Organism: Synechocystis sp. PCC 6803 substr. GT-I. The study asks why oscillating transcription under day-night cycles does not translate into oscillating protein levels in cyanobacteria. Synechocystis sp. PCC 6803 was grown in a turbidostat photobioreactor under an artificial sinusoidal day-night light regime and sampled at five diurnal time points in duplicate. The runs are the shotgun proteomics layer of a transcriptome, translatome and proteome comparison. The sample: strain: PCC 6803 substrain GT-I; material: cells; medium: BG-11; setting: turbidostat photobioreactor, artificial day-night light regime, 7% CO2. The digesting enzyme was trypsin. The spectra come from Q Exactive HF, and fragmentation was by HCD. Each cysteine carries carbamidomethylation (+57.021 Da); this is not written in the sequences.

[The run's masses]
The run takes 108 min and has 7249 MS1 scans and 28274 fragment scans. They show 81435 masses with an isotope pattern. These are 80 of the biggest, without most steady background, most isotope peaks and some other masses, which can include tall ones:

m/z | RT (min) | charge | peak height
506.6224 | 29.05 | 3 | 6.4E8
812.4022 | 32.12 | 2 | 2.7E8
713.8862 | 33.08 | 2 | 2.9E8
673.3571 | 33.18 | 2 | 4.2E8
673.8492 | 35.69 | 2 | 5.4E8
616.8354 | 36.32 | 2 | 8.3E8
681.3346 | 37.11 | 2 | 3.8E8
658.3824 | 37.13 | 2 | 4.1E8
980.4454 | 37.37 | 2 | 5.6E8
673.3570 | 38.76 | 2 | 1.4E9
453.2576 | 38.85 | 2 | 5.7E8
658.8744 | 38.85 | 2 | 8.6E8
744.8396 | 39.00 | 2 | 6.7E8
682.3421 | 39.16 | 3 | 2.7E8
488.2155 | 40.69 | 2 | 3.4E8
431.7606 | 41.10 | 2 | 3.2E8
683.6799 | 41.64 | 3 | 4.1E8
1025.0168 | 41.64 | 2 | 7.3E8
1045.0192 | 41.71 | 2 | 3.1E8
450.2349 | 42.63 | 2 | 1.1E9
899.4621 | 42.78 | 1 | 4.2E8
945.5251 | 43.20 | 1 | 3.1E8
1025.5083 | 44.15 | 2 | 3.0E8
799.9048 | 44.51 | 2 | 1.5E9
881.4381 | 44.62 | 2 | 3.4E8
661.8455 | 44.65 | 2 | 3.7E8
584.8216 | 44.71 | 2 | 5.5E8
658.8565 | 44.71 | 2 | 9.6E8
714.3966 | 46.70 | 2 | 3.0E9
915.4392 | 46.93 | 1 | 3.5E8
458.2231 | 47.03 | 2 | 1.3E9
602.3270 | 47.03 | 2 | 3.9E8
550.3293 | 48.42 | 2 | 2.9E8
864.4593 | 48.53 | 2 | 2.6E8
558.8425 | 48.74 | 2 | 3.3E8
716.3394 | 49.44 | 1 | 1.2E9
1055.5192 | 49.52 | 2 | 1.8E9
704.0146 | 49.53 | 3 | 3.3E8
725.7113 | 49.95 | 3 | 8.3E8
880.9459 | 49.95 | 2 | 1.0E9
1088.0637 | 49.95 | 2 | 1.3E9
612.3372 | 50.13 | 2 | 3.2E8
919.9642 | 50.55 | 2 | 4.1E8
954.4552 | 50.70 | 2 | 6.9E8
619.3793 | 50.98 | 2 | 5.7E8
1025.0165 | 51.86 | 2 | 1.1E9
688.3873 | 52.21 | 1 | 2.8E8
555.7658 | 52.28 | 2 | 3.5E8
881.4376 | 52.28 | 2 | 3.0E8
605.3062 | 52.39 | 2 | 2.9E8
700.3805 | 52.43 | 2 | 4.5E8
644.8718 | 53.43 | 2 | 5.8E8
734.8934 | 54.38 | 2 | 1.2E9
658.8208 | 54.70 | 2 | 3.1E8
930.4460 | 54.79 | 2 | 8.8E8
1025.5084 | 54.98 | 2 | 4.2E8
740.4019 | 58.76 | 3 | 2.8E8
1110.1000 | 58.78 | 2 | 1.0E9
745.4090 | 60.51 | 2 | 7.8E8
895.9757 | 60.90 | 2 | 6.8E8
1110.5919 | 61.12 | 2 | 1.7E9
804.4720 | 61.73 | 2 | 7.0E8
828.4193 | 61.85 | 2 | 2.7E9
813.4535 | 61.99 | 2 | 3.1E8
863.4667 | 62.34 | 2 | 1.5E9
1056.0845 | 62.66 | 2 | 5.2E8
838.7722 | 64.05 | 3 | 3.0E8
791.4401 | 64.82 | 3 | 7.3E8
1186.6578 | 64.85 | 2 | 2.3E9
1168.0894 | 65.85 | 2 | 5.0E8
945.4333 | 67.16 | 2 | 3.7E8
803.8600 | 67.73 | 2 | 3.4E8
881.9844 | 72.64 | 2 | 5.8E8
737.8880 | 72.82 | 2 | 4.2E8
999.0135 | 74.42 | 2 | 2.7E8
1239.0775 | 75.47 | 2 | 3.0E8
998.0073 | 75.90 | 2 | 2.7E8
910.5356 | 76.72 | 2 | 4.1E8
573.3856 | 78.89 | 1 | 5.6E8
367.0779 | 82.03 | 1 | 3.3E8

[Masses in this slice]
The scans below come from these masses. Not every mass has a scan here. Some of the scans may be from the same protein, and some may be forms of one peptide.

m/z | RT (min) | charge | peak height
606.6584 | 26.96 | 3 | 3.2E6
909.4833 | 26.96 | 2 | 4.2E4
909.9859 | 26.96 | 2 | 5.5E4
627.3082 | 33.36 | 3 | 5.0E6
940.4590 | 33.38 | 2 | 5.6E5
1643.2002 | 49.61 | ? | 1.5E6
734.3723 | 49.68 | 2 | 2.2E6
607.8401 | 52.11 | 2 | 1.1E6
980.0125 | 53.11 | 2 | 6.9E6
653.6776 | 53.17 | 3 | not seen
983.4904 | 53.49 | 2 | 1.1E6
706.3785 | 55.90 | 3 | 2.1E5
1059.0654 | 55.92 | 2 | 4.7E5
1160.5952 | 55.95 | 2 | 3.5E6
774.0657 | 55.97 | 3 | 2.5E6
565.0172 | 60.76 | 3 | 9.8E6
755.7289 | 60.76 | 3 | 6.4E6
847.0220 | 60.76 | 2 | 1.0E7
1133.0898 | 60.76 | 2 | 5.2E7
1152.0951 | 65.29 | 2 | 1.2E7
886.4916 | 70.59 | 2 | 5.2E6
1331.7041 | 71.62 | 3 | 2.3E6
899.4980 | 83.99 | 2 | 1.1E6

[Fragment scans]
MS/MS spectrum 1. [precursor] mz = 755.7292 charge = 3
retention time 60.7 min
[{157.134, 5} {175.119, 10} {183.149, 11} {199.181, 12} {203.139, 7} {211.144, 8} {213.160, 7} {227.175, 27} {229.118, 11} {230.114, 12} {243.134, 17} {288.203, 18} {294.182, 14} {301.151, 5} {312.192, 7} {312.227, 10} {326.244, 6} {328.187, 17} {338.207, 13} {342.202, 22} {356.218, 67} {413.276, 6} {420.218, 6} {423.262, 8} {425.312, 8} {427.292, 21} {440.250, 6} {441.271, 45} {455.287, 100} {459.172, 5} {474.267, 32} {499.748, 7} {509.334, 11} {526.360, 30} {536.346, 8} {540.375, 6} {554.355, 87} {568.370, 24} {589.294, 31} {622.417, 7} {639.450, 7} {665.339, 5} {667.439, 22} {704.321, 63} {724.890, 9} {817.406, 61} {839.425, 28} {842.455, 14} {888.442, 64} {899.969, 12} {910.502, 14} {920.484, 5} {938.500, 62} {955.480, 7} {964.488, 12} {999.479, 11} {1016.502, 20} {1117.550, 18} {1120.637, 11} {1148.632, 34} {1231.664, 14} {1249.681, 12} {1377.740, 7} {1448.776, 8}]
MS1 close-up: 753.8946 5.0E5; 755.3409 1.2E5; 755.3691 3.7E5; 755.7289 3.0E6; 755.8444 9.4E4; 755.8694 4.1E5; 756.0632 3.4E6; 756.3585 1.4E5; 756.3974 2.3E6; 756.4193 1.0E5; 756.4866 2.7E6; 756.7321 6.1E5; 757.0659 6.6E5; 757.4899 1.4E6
Marked peaks: internal LLE 356.218, y8 888.442, y6 704.321, b8 938.500, y7 817.406, b10 1148.632, y4 474.267, y5 589.294, b7 839.425, internal LL 227.175, y9 1016.502, y2 288.203, y10 1117.550, internal LE 243.134, internal PLT-H2O 294.182, y15 2+ 842.455, a8 910.502, b11-H2O 1231.664, b3 338.207, internal LL-CO 199.181, y16 2+ 899.969, internal TQ 230.114, b11 1249.681, y17 2+ 964.488, internal PL-CO 183.149, y9-NH3 999.479, internal LD 229.118, a10 1120.637, y1 175.119, b13 2+ 724.890, b13 1448.776, internal PL 211.144, y17-H2O 2+ 955.480, internal PLT 312.192, b12 1377.740, y9-H2O 2+ 499.748, b7 2+ 420.218, internal PLTQ 440.250, internal TQA 301.151, b8-H2O 920.484
Top candidate: (pyro)-QLLEDTRVPLTQALDDGEIR
Certainty: 0.99

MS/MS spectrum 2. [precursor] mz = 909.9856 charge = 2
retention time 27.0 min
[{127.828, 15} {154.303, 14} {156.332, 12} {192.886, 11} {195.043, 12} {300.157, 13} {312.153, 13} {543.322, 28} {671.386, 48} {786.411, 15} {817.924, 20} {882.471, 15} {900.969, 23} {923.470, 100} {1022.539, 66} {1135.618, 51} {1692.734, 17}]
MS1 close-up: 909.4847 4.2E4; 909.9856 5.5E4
Marked peaks: y8 923.470, y9 1022.539, y10 1135.618, y6 671.386, y5 543.322, precursor-NH3 2+ 900.969, y7 786.411
Top candidate: LAGNQQAIVHDQPGITR selected as M+1
Certainty: 0.90

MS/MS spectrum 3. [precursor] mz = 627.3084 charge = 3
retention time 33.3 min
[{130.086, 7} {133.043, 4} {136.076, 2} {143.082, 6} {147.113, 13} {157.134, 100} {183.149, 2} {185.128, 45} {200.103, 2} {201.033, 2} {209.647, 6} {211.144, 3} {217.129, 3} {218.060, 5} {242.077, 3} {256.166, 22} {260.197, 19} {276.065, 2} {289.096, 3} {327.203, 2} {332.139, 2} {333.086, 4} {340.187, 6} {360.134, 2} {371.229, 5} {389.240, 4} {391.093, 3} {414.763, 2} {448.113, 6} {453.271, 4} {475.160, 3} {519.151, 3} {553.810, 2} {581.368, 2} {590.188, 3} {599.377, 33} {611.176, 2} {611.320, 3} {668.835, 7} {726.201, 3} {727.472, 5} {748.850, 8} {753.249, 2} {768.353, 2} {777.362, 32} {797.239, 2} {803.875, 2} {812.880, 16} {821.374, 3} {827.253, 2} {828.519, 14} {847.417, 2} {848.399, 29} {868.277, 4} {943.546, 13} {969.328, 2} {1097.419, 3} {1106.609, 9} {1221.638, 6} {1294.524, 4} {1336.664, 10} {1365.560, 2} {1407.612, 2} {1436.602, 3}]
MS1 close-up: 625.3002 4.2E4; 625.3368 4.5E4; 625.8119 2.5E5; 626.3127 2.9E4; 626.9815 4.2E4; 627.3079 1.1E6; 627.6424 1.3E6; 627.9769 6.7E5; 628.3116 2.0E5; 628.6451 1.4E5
Marked peaks: a2 157.134, b2 185.128, y5 599.377, y13 2+ 777.362, y15 2+ 848.399, b3 256.166, y2 260.197, y14 2+ 812.880, y7 828.519, y8 943.546, y1 147.113, y11 1336.664, y9 1106.609, y12 2+ 748.850, y11 2+ 668.835, y1-NH3 130.086, internal AA 143.082, internal PIE 340.187, internal GCDD 448.113, y10 1221.638, internal GC 218.060, y6 727.472, y3-H2O 371.229, y3 389.240, internal GCD 333.086, internal PIEI 453.271, immonium C(cam) 133.043, internal PI 211.144, y10 2+ 611.320, internal AGC 289.096, internal CDD 391.093, y13-H2O 2+ 768.353, immonium Y 136.076, internal PI-CO 183.149, internal AAG 200.103, internal AAGC 360.134, y14-H2O 2+ 803.875, b4 327.203, internal CD 276.065, y9 2+ 553.810, y5-H2O 581.368, y7 2+ 414.763
Top candidate: AIAAGCDDYDTKPIEIK
Certainty: 0.99

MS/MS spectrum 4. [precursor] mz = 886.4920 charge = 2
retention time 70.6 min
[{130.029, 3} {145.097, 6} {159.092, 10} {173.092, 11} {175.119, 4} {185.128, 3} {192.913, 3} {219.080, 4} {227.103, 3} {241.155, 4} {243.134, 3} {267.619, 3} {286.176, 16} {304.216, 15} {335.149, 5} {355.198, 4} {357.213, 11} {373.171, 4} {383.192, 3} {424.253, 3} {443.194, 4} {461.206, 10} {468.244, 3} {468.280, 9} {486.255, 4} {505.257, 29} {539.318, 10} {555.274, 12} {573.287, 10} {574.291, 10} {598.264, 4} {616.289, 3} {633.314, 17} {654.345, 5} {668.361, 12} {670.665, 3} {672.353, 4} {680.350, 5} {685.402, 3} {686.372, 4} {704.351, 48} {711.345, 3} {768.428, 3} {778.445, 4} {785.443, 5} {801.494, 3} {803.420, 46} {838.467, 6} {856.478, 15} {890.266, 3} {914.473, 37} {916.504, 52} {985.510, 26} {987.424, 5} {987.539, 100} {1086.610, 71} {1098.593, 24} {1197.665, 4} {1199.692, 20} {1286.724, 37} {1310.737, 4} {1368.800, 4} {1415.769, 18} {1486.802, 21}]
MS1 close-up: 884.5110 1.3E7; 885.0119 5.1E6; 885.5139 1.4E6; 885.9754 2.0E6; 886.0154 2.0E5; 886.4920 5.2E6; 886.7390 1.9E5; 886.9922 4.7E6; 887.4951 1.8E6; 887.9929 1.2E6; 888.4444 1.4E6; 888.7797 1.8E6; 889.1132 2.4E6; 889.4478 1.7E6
Marked peaks: y9 987.539, y10 1086.610, y8 916.504, y6 704.351, y7 803.420, y12 1286.724, y4 505.257, y14 1486.802, y11 1199.692, y13 1415.769, y5 633.314, b3 286.176, b9 856.478, b7-H2O 668.361, b6-H2O 555.274, b4 357.213, b2 173.092, b6 573.287, a2 145.097, b9-H2O 838.467, y2 335.149, b8 785.443, b5 486.255, y1 175.119, b7 686.372, b5-H2O 468.244, internal AI 185.128, y5-NH3 616.289
Top candidate: TAIAESLVAIVAQGLCR
Certainty: 0.99

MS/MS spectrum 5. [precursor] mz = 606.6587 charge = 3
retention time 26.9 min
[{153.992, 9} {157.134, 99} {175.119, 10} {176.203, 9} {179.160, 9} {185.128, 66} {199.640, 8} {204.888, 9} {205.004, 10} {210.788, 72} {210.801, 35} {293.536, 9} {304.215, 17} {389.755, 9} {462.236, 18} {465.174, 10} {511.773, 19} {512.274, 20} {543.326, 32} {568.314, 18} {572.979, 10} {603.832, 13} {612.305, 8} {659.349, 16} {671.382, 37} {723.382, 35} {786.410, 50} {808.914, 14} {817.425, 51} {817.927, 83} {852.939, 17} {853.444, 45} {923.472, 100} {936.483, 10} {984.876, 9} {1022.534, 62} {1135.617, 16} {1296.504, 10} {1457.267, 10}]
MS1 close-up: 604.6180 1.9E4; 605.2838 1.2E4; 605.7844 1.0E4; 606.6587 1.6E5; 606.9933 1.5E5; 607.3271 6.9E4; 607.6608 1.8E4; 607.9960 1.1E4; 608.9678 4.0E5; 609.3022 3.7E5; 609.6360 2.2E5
Marked peaks: y8 923.472, a2 157.134, y15 2+ iso1 817.927, b2 185.128, y9 1022.534, y15 2+ 817.425, y7 786.410, y6 671.382, y13-NH3 2+ 723.382, y5 543.326, y9 2+ iso1 512.274, y9 2+ 511.773, y8 2+ 462.236, y10 2+ 568.314, y16 2+ 852.939, y10 1135.617, y12-NH3 2+ 659.349, y15-NH3 2+ 808.914, y11 2+ 603.832, y1 175.119, b6 612.305
Top candidate: LAGNQQAIVHDQPGITR
Certainty: 0.99

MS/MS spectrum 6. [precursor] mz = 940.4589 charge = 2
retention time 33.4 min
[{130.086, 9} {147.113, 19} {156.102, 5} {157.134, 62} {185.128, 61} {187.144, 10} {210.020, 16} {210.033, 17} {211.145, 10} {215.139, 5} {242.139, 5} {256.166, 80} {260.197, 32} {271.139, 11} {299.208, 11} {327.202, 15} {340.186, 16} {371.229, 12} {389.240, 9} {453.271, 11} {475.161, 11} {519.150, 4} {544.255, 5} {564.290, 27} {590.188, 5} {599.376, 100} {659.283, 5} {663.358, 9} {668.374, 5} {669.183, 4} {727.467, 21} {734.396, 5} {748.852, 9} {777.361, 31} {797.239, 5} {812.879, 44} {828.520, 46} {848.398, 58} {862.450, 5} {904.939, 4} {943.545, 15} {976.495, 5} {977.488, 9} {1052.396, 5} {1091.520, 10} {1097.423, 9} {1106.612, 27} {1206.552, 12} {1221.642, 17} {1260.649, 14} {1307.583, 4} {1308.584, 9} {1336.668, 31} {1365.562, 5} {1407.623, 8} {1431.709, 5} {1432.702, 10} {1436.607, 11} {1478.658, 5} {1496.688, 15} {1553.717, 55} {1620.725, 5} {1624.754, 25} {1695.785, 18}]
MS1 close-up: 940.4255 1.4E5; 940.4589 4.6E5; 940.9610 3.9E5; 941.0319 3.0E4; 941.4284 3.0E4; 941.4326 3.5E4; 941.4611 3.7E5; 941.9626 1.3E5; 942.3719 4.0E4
The same neutral mass as scan 3, in a different charge state and at about the same time. Shared peaks include scan 3's y8, y9, y10, y11, y12 2+, y13 2+, y14 2+ and y15 2+.
Marked peaks: y5 599.376, b3 256.166, a2 157.134, b2 185.128, y15 2+ 848.398, y13 1553.717, y7 828.520, y14 2+ 812.879, y2 260.197, y13 2+ 777.361, y11 1336.668, y9 1106.612, y14 1624.754, y6 727.467, y1 147.113, y15 1695.785, y10 1221.642, internal PIE 340.186, b4 327.202, y12 1496.688, y8 943.545, y3-H2O 371.229, a4 299.208, internal PIEI 453.271, internal PI 211.145, y12 2+ 748.852, y3 389.240, y1-NH3 130.086, b7 659.283, b10 1052.396, b15 1620.725, b6 544.255, y16 2+ 904.939
Top candidate: AIAAGCDDYDTKPIEIK
Certainty: 0.99

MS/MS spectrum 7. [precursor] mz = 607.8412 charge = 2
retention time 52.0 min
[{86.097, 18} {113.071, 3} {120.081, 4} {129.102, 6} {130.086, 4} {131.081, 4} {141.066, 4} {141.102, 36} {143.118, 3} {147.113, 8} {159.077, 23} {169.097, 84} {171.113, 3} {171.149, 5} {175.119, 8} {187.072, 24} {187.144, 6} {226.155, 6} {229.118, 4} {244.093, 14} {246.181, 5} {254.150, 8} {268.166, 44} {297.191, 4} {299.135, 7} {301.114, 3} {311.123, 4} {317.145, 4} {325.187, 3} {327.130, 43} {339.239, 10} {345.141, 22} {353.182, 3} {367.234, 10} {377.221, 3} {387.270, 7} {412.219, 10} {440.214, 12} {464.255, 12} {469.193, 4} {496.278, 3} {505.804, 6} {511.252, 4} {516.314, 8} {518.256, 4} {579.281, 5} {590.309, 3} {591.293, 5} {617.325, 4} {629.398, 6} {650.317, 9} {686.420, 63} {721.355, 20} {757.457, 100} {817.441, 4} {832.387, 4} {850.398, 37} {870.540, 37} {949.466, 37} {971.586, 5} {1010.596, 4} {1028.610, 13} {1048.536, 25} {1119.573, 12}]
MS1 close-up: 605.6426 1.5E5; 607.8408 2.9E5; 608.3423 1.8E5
Marked peaks: y7 757.457, y6 686.420, b4-H2O 327.130, y8 870.540, b2 187.072, a2 159.077, b4 345.141, immonium L/I 86.097, b3 244.093, y10 1028.610, b5-H2O 440.214, y4 516.314, y1 175.119, y3 387.270, y10-H2O 2+ 505.804, y5 629.398, y9 971.586, internal EV 229.118, a4 317.145, y10-H2O 1010.596, b6-H2O 511.252, internal GL-CO 143.118, internal GL 171.113
Top candidate: DAGTIAGLEVLR
Certainty: 0.99

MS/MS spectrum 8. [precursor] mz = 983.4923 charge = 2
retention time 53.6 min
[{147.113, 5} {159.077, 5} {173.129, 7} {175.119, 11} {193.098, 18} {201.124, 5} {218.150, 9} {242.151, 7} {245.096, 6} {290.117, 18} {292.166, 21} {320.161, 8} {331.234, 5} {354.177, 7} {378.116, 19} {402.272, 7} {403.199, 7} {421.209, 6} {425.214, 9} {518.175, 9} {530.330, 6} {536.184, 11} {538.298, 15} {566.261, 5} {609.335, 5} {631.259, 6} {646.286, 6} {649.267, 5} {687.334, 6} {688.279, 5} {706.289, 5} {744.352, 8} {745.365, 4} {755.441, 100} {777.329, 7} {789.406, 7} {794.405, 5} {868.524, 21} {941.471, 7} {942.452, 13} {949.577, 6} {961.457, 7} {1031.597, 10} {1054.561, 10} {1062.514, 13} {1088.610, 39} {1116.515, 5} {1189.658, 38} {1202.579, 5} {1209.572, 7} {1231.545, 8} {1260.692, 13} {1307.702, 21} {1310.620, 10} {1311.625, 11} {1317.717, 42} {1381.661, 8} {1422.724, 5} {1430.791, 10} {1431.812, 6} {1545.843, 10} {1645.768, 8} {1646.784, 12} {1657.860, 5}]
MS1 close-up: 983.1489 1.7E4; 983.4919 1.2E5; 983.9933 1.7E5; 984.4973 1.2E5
Marked peaks: y8 755.441, y14 1317.717, y11 1088.610, y12 1189.658, y9 868.524, internal MMD 378.116, b3 290.117, internal PGAQAI 538.298, y13 1260.692, b5 536.184, y10 1031.597, y15 1430.791, b5-H2O 518.175, internal PGAQA 425.214, y2 218.150, internal LGA 242.151, internal PGAQ 354.177, b8 777.329, y4 402.272, y5 530.330, b6-H2O 631.259, b6 649.267, b7 706.289, b2 159.077, y2-NH3 201.124, b7-H2O 688.279, y1 147.113, y3 331.234
Top candidate: SAMMDLGATGYLPGAQAIAK
Certainty: 0.99

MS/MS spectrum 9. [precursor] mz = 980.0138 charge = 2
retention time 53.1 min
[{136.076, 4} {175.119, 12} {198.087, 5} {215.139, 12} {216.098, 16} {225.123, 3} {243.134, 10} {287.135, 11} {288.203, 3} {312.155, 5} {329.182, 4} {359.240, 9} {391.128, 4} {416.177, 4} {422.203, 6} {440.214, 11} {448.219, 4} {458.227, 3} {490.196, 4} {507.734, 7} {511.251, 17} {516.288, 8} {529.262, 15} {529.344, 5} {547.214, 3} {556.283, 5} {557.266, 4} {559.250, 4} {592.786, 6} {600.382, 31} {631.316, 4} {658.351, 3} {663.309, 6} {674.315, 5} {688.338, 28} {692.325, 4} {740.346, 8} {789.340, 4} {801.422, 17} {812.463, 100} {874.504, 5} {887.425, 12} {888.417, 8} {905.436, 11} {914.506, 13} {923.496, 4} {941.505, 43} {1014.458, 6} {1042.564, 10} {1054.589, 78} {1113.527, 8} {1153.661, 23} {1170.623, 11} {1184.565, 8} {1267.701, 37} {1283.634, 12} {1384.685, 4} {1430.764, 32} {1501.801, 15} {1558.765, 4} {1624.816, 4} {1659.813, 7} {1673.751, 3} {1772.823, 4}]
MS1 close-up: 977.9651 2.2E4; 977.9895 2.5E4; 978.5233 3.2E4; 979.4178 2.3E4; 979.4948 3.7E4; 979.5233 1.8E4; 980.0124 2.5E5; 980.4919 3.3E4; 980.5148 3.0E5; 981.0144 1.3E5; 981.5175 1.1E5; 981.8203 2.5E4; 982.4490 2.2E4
Marked peaks: y8 812.463, y10 1054.589, y9 941.505, y12 1267.701, y13 1430.764, y6 600.382, y11 1153.661, b5-H2O 511.251, internal SQ 216.098, b5 529.262, y14 1501.801, a2 215.139, b8-H2O 887.425, y1 175.119, internal SQA 287.135, b4-H2O 440.214, b8 905.436, b2 243.134, y3 359.240, b8-NH3 888.417, y5 529.344, b3-H2O 312.155, b6-H2O 674.315, internal SQ-H2O 198.087, internal ISQ 329.182, immonium Y 136.076, y9-H2O 923.496, b6 692.325, internal AYNV 448.219, b7-NH3 789.340, b4 458.227, b2-H2O 225.123, y2 288.203
Top candidate: EISQAYNVLEPDAGIALR
Certainty: 0.99

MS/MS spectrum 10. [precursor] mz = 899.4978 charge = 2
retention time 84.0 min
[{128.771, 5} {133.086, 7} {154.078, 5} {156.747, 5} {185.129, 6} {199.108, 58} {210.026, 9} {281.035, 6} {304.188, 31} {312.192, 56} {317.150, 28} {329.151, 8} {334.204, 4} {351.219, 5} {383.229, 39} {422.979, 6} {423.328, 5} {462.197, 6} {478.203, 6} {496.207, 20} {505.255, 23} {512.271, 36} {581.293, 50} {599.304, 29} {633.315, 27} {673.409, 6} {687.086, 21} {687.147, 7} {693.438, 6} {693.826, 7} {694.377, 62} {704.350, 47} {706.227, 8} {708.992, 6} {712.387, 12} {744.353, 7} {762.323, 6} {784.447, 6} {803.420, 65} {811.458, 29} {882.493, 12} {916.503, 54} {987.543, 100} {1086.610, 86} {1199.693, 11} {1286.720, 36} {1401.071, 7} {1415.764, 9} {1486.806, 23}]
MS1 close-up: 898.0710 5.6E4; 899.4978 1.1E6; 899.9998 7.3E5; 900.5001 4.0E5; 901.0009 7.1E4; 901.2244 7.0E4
Against scan 4, the neutral mass is about 26.01 Da heavier. Shared peaks include scan 4's y7, y8, y9, y10, y11, y12, y13 and y14. Moved by the same mass: scan 4's b2 to 199.108, b3 to 312.192, b4 to 383.229, b5 to 512.271, b6 to 599.304.
Marked peaks: y9 987.543, y10 1086.610, y7 803.420, b7-H2O 694.377, b2 199.108, b3 312.192, y8 916.503, b6-H2O 581.293, y6 704.350, b4 383.229, y12 1286.720, b5 512.271, b6 599.304, b8 811.458, y5 633.315, y14 1486.806, y4 505.255, b9 882.493, b7 712.387, y11 1199.693, y13 1415.764, internal AI 185.129
Top candidate: (+26)-TAIAESLVAIVAQGLCR
Certainty: 0.90

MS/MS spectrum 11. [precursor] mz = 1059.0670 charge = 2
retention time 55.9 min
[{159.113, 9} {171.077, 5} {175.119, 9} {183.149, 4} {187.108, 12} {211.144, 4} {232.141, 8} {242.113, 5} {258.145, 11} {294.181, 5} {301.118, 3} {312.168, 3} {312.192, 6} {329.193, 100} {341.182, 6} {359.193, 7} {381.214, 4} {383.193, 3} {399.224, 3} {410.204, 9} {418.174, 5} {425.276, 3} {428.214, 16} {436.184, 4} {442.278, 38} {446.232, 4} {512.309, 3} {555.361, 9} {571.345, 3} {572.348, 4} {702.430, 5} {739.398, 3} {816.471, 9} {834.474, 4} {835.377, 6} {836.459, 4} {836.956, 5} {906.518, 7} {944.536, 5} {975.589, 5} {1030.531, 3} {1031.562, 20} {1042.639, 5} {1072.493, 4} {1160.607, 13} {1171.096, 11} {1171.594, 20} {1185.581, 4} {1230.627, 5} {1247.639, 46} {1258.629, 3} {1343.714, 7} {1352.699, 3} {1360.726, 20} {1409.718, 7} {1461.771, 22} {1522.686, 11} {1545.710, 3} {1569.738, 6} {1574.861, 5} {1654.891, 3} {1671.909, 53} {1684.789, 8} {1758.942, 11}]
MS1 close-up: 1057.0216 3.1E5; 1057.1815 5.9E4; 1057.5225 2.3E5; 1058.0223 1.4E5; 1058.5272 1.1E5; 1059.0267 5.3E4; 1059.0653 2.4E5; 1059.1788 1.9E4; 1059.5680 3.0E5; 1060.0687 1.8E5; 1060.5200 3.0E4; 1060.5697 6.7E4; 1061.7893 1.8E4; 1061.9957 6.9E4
Marked peaks: y3 329.193, y15 1671.909, y11 1247.639, y4 442.278, y13 1461.771, y9 1031.562, y12 1360.726, b5-H2O 428.214, y10 1160.607, b2 187.108, b3 258.145, y16 1758.942, y1 175.119, y7 816.471, y5 555.361, a2 159.113, y2 232.141, b4 359.193, b4-H2O 341.182, internal PLT 312.192, y6 702.430, y8 944.536, y14 1574.861, internal PLT-H2O 294.181, y15 2+ iso1 836.956, internal PL 211.144, y15 2+ 836.459, internal PL-CO 183.149, internal PLTL 425.276, internal TSPL 399.224, b8-H2O 739.398, internal PLTLS 512.309, y15-NH3 1654.891, y3-NH3 312.168
Top candidate: SVATSPLTLSESQNFILPGR
Certainty: 0.99

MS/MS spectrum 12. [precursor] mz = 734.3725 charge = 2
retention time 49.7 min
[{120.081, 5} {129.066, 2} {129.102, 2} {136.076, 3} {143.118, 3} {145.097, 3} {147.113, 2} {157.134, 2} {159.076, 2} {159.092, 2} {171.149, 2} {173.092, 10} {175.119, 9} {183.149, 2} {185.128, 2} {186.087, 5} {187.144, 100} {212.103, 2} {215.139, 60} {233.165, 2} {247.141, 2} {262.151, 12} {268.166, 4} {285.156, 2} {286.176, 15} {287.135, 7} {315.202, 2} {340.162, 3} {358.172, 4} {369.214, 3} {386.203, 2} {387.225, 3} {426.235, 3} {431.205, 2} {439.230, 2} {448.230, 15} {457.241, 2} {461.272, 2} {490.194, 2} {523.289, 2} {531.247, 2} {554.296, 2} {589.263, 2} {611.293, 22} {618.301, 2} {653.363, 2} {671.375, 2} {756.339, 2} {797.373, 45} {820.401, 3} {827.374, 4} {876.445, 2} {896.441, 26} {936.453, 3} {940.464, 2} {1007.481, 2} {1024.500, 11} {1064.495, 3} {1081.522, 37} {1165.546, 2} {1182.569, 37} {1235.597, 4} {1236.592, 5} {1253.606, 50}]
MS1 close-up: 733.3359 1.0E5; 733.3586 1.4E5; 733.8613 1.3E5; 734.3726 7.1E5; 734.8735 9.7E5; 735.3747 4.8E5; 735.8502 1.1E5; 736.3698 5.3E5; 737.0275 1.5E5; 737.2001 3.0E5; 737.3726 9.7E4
Marked peaks: a2 187.144, b2 215.139, y10 1253.606, y5 797.373, y9 1182.569, y8 1081.522, y6 896.441, y4 611.293, b3 286.176, y3 448.230, y2 262.151, y7 1024.500, internal AT 173.092, y1 175.119, internal TGQ 287.135, internal GQ 186.087, y10-H2O iso1 1236.592, internal ATGQ 358.172, y10-H2O 1235.597, b3-H2O 268.166, internal AT-CO 145.097, b4 387.225, immonium Y 136.076, y8-NH3 1064.495, b4-H2O 369.214, b5-H2O 426.235, internal TGQV 386.203, y10-H2O 2+ 618.301, b6-H2O 554.296, internal GQV 285.156, b7 671.375, internal LA-CO 157.134, b7-H2O 653.363, internal LA 185.128, immonium W 159.092, y3-NH3 431.205, y9-NH3 1165.546, y7-NH3 1007.481, internal TG 159.076
Top candidate: TLATGQVWYWSR
Certainty: 0.99

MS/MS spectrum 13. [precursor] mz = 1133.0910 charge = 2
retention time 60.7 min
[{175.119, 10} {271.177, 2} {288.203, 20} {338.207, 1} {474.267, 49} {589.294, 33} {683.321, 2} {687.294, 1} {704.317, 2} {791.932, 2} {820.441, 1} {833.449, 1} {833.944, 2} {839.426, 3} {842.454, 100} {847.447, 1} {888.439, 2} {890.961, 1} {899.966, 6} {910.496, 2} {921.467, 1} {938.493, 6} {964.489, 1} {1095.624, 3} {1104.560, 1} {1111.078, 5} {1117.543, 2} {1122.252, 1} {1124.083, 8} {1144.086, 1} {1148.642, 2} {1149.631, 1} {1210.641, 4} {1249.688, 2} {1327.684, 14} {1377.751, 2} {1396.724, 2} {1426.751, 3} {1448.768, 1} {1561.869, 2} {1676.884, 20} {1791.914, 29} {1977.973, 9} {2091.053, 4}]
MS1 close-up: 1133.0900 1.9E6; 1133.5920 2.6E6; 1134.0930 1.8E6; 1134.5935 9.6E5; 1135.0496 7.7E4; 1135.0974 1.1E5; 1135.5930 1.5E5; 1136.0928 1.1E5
The same neutral mass as scan 1, in a different charge state and at about the same time. The peaks in common include scan 1's y4, y5, y6, y8, y10, y15 2+, y16 2+ and y17 2+.
Marked peaks: y15 2+ 842.454, y4 474.267, y5 589.294, b16 1791.914, y2 288.203, b15 1676.884, y12 1327.684, y1 175.119, b18 1977.973, precursor-H2O 2+ 1124.083, b8 938.493, y16 2+ 899.966, b19 2091.053, b7 839.426, y13 1426.751, y8 888.439, y2-NH3 271.177, y6 704.317, b14 1561.869, y10 1117.543, a8 910.496, b6 683.321, y14 2+ 791.932, y15-NH3 2+ 833.944, b11 1249.688, b8-NH3 921.467, y16-H2O 2+ 890.961, b13 1448.768, y15-H2O 2+ 833.449, b3 338.207, y6-NH3 687.294, y17 2+ 964.489
Top candidate: (pyro)-QLLEDTRVPLTQALDDGEIR
Certainty: 0.99

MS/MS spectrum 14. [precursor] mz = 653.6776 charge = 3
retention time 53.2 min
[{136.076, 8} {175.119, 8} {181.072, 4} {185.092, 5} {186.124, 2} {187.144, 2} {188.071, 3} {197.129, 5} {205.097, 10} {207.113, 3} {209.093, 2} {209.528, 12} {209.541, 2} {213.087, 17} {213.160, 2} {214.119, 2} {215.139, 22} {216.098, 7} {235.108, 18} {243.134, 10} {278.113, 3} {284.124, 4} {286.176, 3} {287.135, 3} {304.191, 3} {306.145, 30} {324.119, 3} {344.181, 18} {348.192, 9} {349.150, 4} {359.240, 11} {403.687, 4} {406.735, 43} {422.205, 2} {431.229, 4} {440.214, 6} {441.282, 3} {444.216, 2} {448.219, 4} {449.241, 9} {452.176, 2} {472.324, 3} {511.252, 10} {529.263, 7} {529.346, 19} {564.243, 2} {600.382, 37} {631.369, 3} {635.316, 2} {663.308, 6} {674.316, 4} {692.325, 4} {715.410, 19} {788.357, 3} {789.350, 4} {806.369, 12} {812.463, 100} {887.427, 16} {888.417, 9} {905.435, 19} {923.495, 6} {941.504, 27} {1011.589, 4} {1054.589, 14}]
The same neutral mass as scan 9, at another charge and at about the same time. Shared peaks include that scan's b8, y1, y3, y5, y6, y8, y9 and y10.
Marked peaks: y8 812.463, y8 2+ 406.735, y6 600.382, y9 941.504, a2 215.139, b8 905.435, y5 529.346, y7 715.410, internal AY 235.108, internal PD 213.087, b8-H2O 887.427, y10 1054.589, b7 806.369, y3 359.240, b2 243.134, b5-H2O 511.252, b8-NH3 888.417, immonium Y 136.076, y1 175.119, internal SQ 216.098, b5 529.263, y9-H2O 923.495, b4-H2O 440.214, internal PD-CO 185.092, internal PDA 284.124, b6 692.325, internal AYN 349.150, b6-H2O 674.316, internal AYNV 448.219, y4 472.324, internal YN 278.113, internal SQA 287.135, b7-H2O 788.357, internal AY-CO 207.113, internal NV-CO 186.124, internal NV 214.119, internal VL 213.160
Top candidate: EISQAYNVLEPDAGIALR
Certainty: 0.99

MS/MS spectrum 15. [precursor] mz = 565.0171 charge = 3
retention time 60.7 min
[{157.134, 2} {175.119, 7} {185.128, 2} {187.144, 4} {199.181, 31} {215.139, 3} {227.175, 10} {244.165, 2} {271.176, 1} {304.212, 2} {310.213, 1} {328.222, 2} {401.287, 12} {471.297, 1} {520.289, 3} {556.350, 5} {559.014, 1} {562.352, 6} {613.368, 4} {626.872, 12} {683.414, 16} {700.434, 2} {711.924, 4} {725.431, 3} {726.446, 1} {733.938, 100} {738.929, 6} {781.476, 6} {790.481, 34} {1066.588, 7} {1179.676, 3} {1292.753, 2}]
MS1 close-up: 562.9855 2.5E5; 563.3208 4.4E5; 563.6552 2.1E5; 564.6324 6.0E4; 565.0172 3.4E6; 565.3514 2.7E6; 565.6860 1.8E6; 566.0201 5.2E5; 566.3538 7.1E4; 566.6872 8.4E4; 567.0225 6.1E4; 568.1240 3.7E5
Marked peaks: y12 2+ 733.938, y13 2+ 790.481, a2 199.181, y11 2+ 683.414, y10 2+ 626.872, y3 401.287, b2 227.175, y1 175.119, y13-H2O 2+ 781.476, y9 2+ 562.352, y5 613.368, internal LT-CO 187.144, internal LT 215.139, y12-NH3 2+ 725.431, b11 1292.753, b3 328.222, y2-NH3 271.176, precursor-H2O 3+ 559.014, b3-H2O 310.213, y6 726.446
Top candidate: ILTLEQLRLPDILR
Certainty: 0.99

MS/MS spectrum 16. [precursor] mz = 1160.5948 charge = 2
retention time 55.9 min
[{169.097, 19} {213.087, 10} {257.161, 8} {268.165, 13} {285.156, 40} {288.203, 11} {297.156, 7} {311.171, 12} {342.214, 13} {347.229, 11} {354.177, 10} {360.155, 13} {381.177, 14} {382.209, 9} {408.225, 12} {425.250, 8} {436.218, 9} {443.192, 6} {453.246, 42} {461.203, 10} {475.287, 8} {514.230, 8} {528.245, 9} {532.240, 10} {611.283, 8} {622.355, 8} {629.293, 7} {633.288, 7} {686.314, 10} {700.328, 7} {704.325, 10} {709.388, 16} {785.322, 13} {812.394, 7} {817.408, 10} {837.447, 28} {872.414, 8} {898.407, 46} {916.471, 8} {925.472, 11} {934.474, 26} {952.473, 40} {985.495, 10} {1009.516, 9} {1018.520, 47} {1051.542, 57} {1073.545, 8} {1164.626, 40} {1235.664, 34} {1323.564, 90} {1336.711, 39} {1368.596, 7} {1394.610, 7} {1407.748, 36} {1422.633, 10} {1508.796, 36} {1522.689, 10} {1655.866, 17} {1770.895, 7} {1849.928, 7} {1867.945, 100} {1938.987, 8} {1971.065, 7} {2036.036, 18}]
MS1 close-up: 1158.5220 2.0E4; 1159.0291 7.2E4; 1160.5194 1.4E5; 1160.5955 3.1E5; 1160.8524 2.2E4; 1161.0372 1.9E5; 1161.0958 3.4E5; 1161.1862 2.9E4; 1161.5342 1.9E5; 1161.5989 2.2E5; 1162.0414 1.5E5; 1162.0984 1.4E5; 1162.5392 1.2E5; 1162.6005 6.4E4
Marked peaks: y17 1867.945, y9 1051.542, y19 2+ 1018.520, b5 453.246, y8 952.473, y10 1164.626, b3 285.156, y12 1336.711, y14 1508.796, y13 1407.748, y11 1235.664, y7 837.447, y17 2+ 934.474, internal PA 169.097, y19 2036.036, y15 1655.866, y6 709.388, internal PAPD 381.177, internal PDF 360.155, y3 347.229, y17-H2O 2+ 925.472, internal PDFTA 532.240, internal PD 213.087, internal GQPA 354.177, internal PDFT 461.203, b5-NH3 436.218, internal PAPDF 528.245, b4 382.209, y19-H2O 2+ 1009.516, y18 1938.987, y5 622.355, y4 475.287, a5 425.250, y20-H2O 2+ 1073.545, a3 257.161, internal PDFTAT 633.288, y16 1770.895, internal PAPDFT 629.293, internal QPA 297.156, y17-H2O 1849.928, b8 812.394
Top candidate: VGQPAPDFTATAIVDQSFQTVK
Certainty: 0.99

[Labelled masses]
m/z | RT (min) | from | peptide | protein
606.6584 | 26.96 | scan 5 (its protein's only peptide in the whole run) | LAGNQQAIVHDQPGITR | der (rests on one peptide)
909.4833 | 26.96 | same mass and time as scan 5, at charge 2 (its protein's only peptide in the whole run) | LAGNQQAIVHDQPGITR | der (rests on one peptide)
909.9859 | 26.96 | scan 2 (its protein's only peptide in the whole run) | LAGNQQAIVHDQPGITR selected as M+1 | der (rests on one peptide)
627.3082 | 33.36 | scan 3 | AIAAGCDDYDTKPIEIK | CheY subfamily (P74138)
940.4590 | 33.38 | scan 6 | AIAAGCDDYDTKPIEIK | CheY subfamily (P74138)
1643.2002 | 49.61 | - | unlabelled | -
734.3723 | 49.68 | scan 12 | TLATGQVWYWSR | hisI
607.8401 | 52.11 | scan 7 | DAGTIAGLEVLR | dnaK1
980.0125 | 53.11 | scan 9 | EISQAYNVLEPDAGIALR | sll0755
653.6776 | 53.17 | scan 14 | EISQAYNVLEPDAGIALR | sll0755
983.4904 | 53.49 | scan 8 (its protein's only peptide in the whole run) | SAMMDLGATGYLPGAQAIAK | cpcE (rests on one peptide)
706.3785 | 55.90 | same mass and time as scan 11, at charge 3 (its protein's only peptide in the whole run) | SVATSPLTLSESQNFILPGR | Slr1315 protein (P72589) (rests on one peptide)
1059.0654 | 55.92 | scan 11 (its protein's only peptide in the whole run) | SVATSPLTLSESQNFILPGR | Slr1315 protein (P72589) (rests on one peptide)
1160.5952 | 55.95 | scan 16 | VGQPAPDFTATAIVDQSFQTVK | sll0755
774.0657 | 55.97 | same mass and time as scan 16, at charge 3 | VGQPAPDFTATAIVDQSFQTVK | sll0755
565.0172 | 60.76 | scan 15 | ILTLEQLRLPDILR | pilT
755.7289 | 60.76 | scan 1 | (pyro)-QLLEDTRVPLTQALDDGEIR | dnaK1
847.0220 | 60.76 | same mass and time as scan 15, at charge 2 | ILTLEQLRLPDILR | pilT
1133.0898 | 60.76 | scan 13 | (pyro)-QLLEDTRVPLTQALDDGEIR | dnaK1
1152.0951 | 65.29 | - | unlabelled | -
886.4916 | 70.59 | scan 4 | TAIAESLVAIVAQGLCR | pilT
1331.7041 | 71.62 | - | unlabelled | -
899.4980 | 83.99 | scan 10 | (+26)-TAIAESLVAIVAQGLCR | pilT

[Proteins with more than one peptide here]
- Scans 1, 7 and 13: 2 peptides of Chaperone protein dnaK1 (dnaK1, Q55154). These scans cover residues 154-165 and 305-324 of its 692 residues.
- Scans 4, 10 and 15: 2 peptides of Twitching mobility protein (pilT, P74349). These scans cover residues 179-192 and 330-346 of its 428 residues.
- Scans 9, 14 and 16: 2 peptides of Putative peroxiredoxin sll0755 (sll0755, Q55624). These scans cover residues 7-28 and 109-126 of its 200 residues.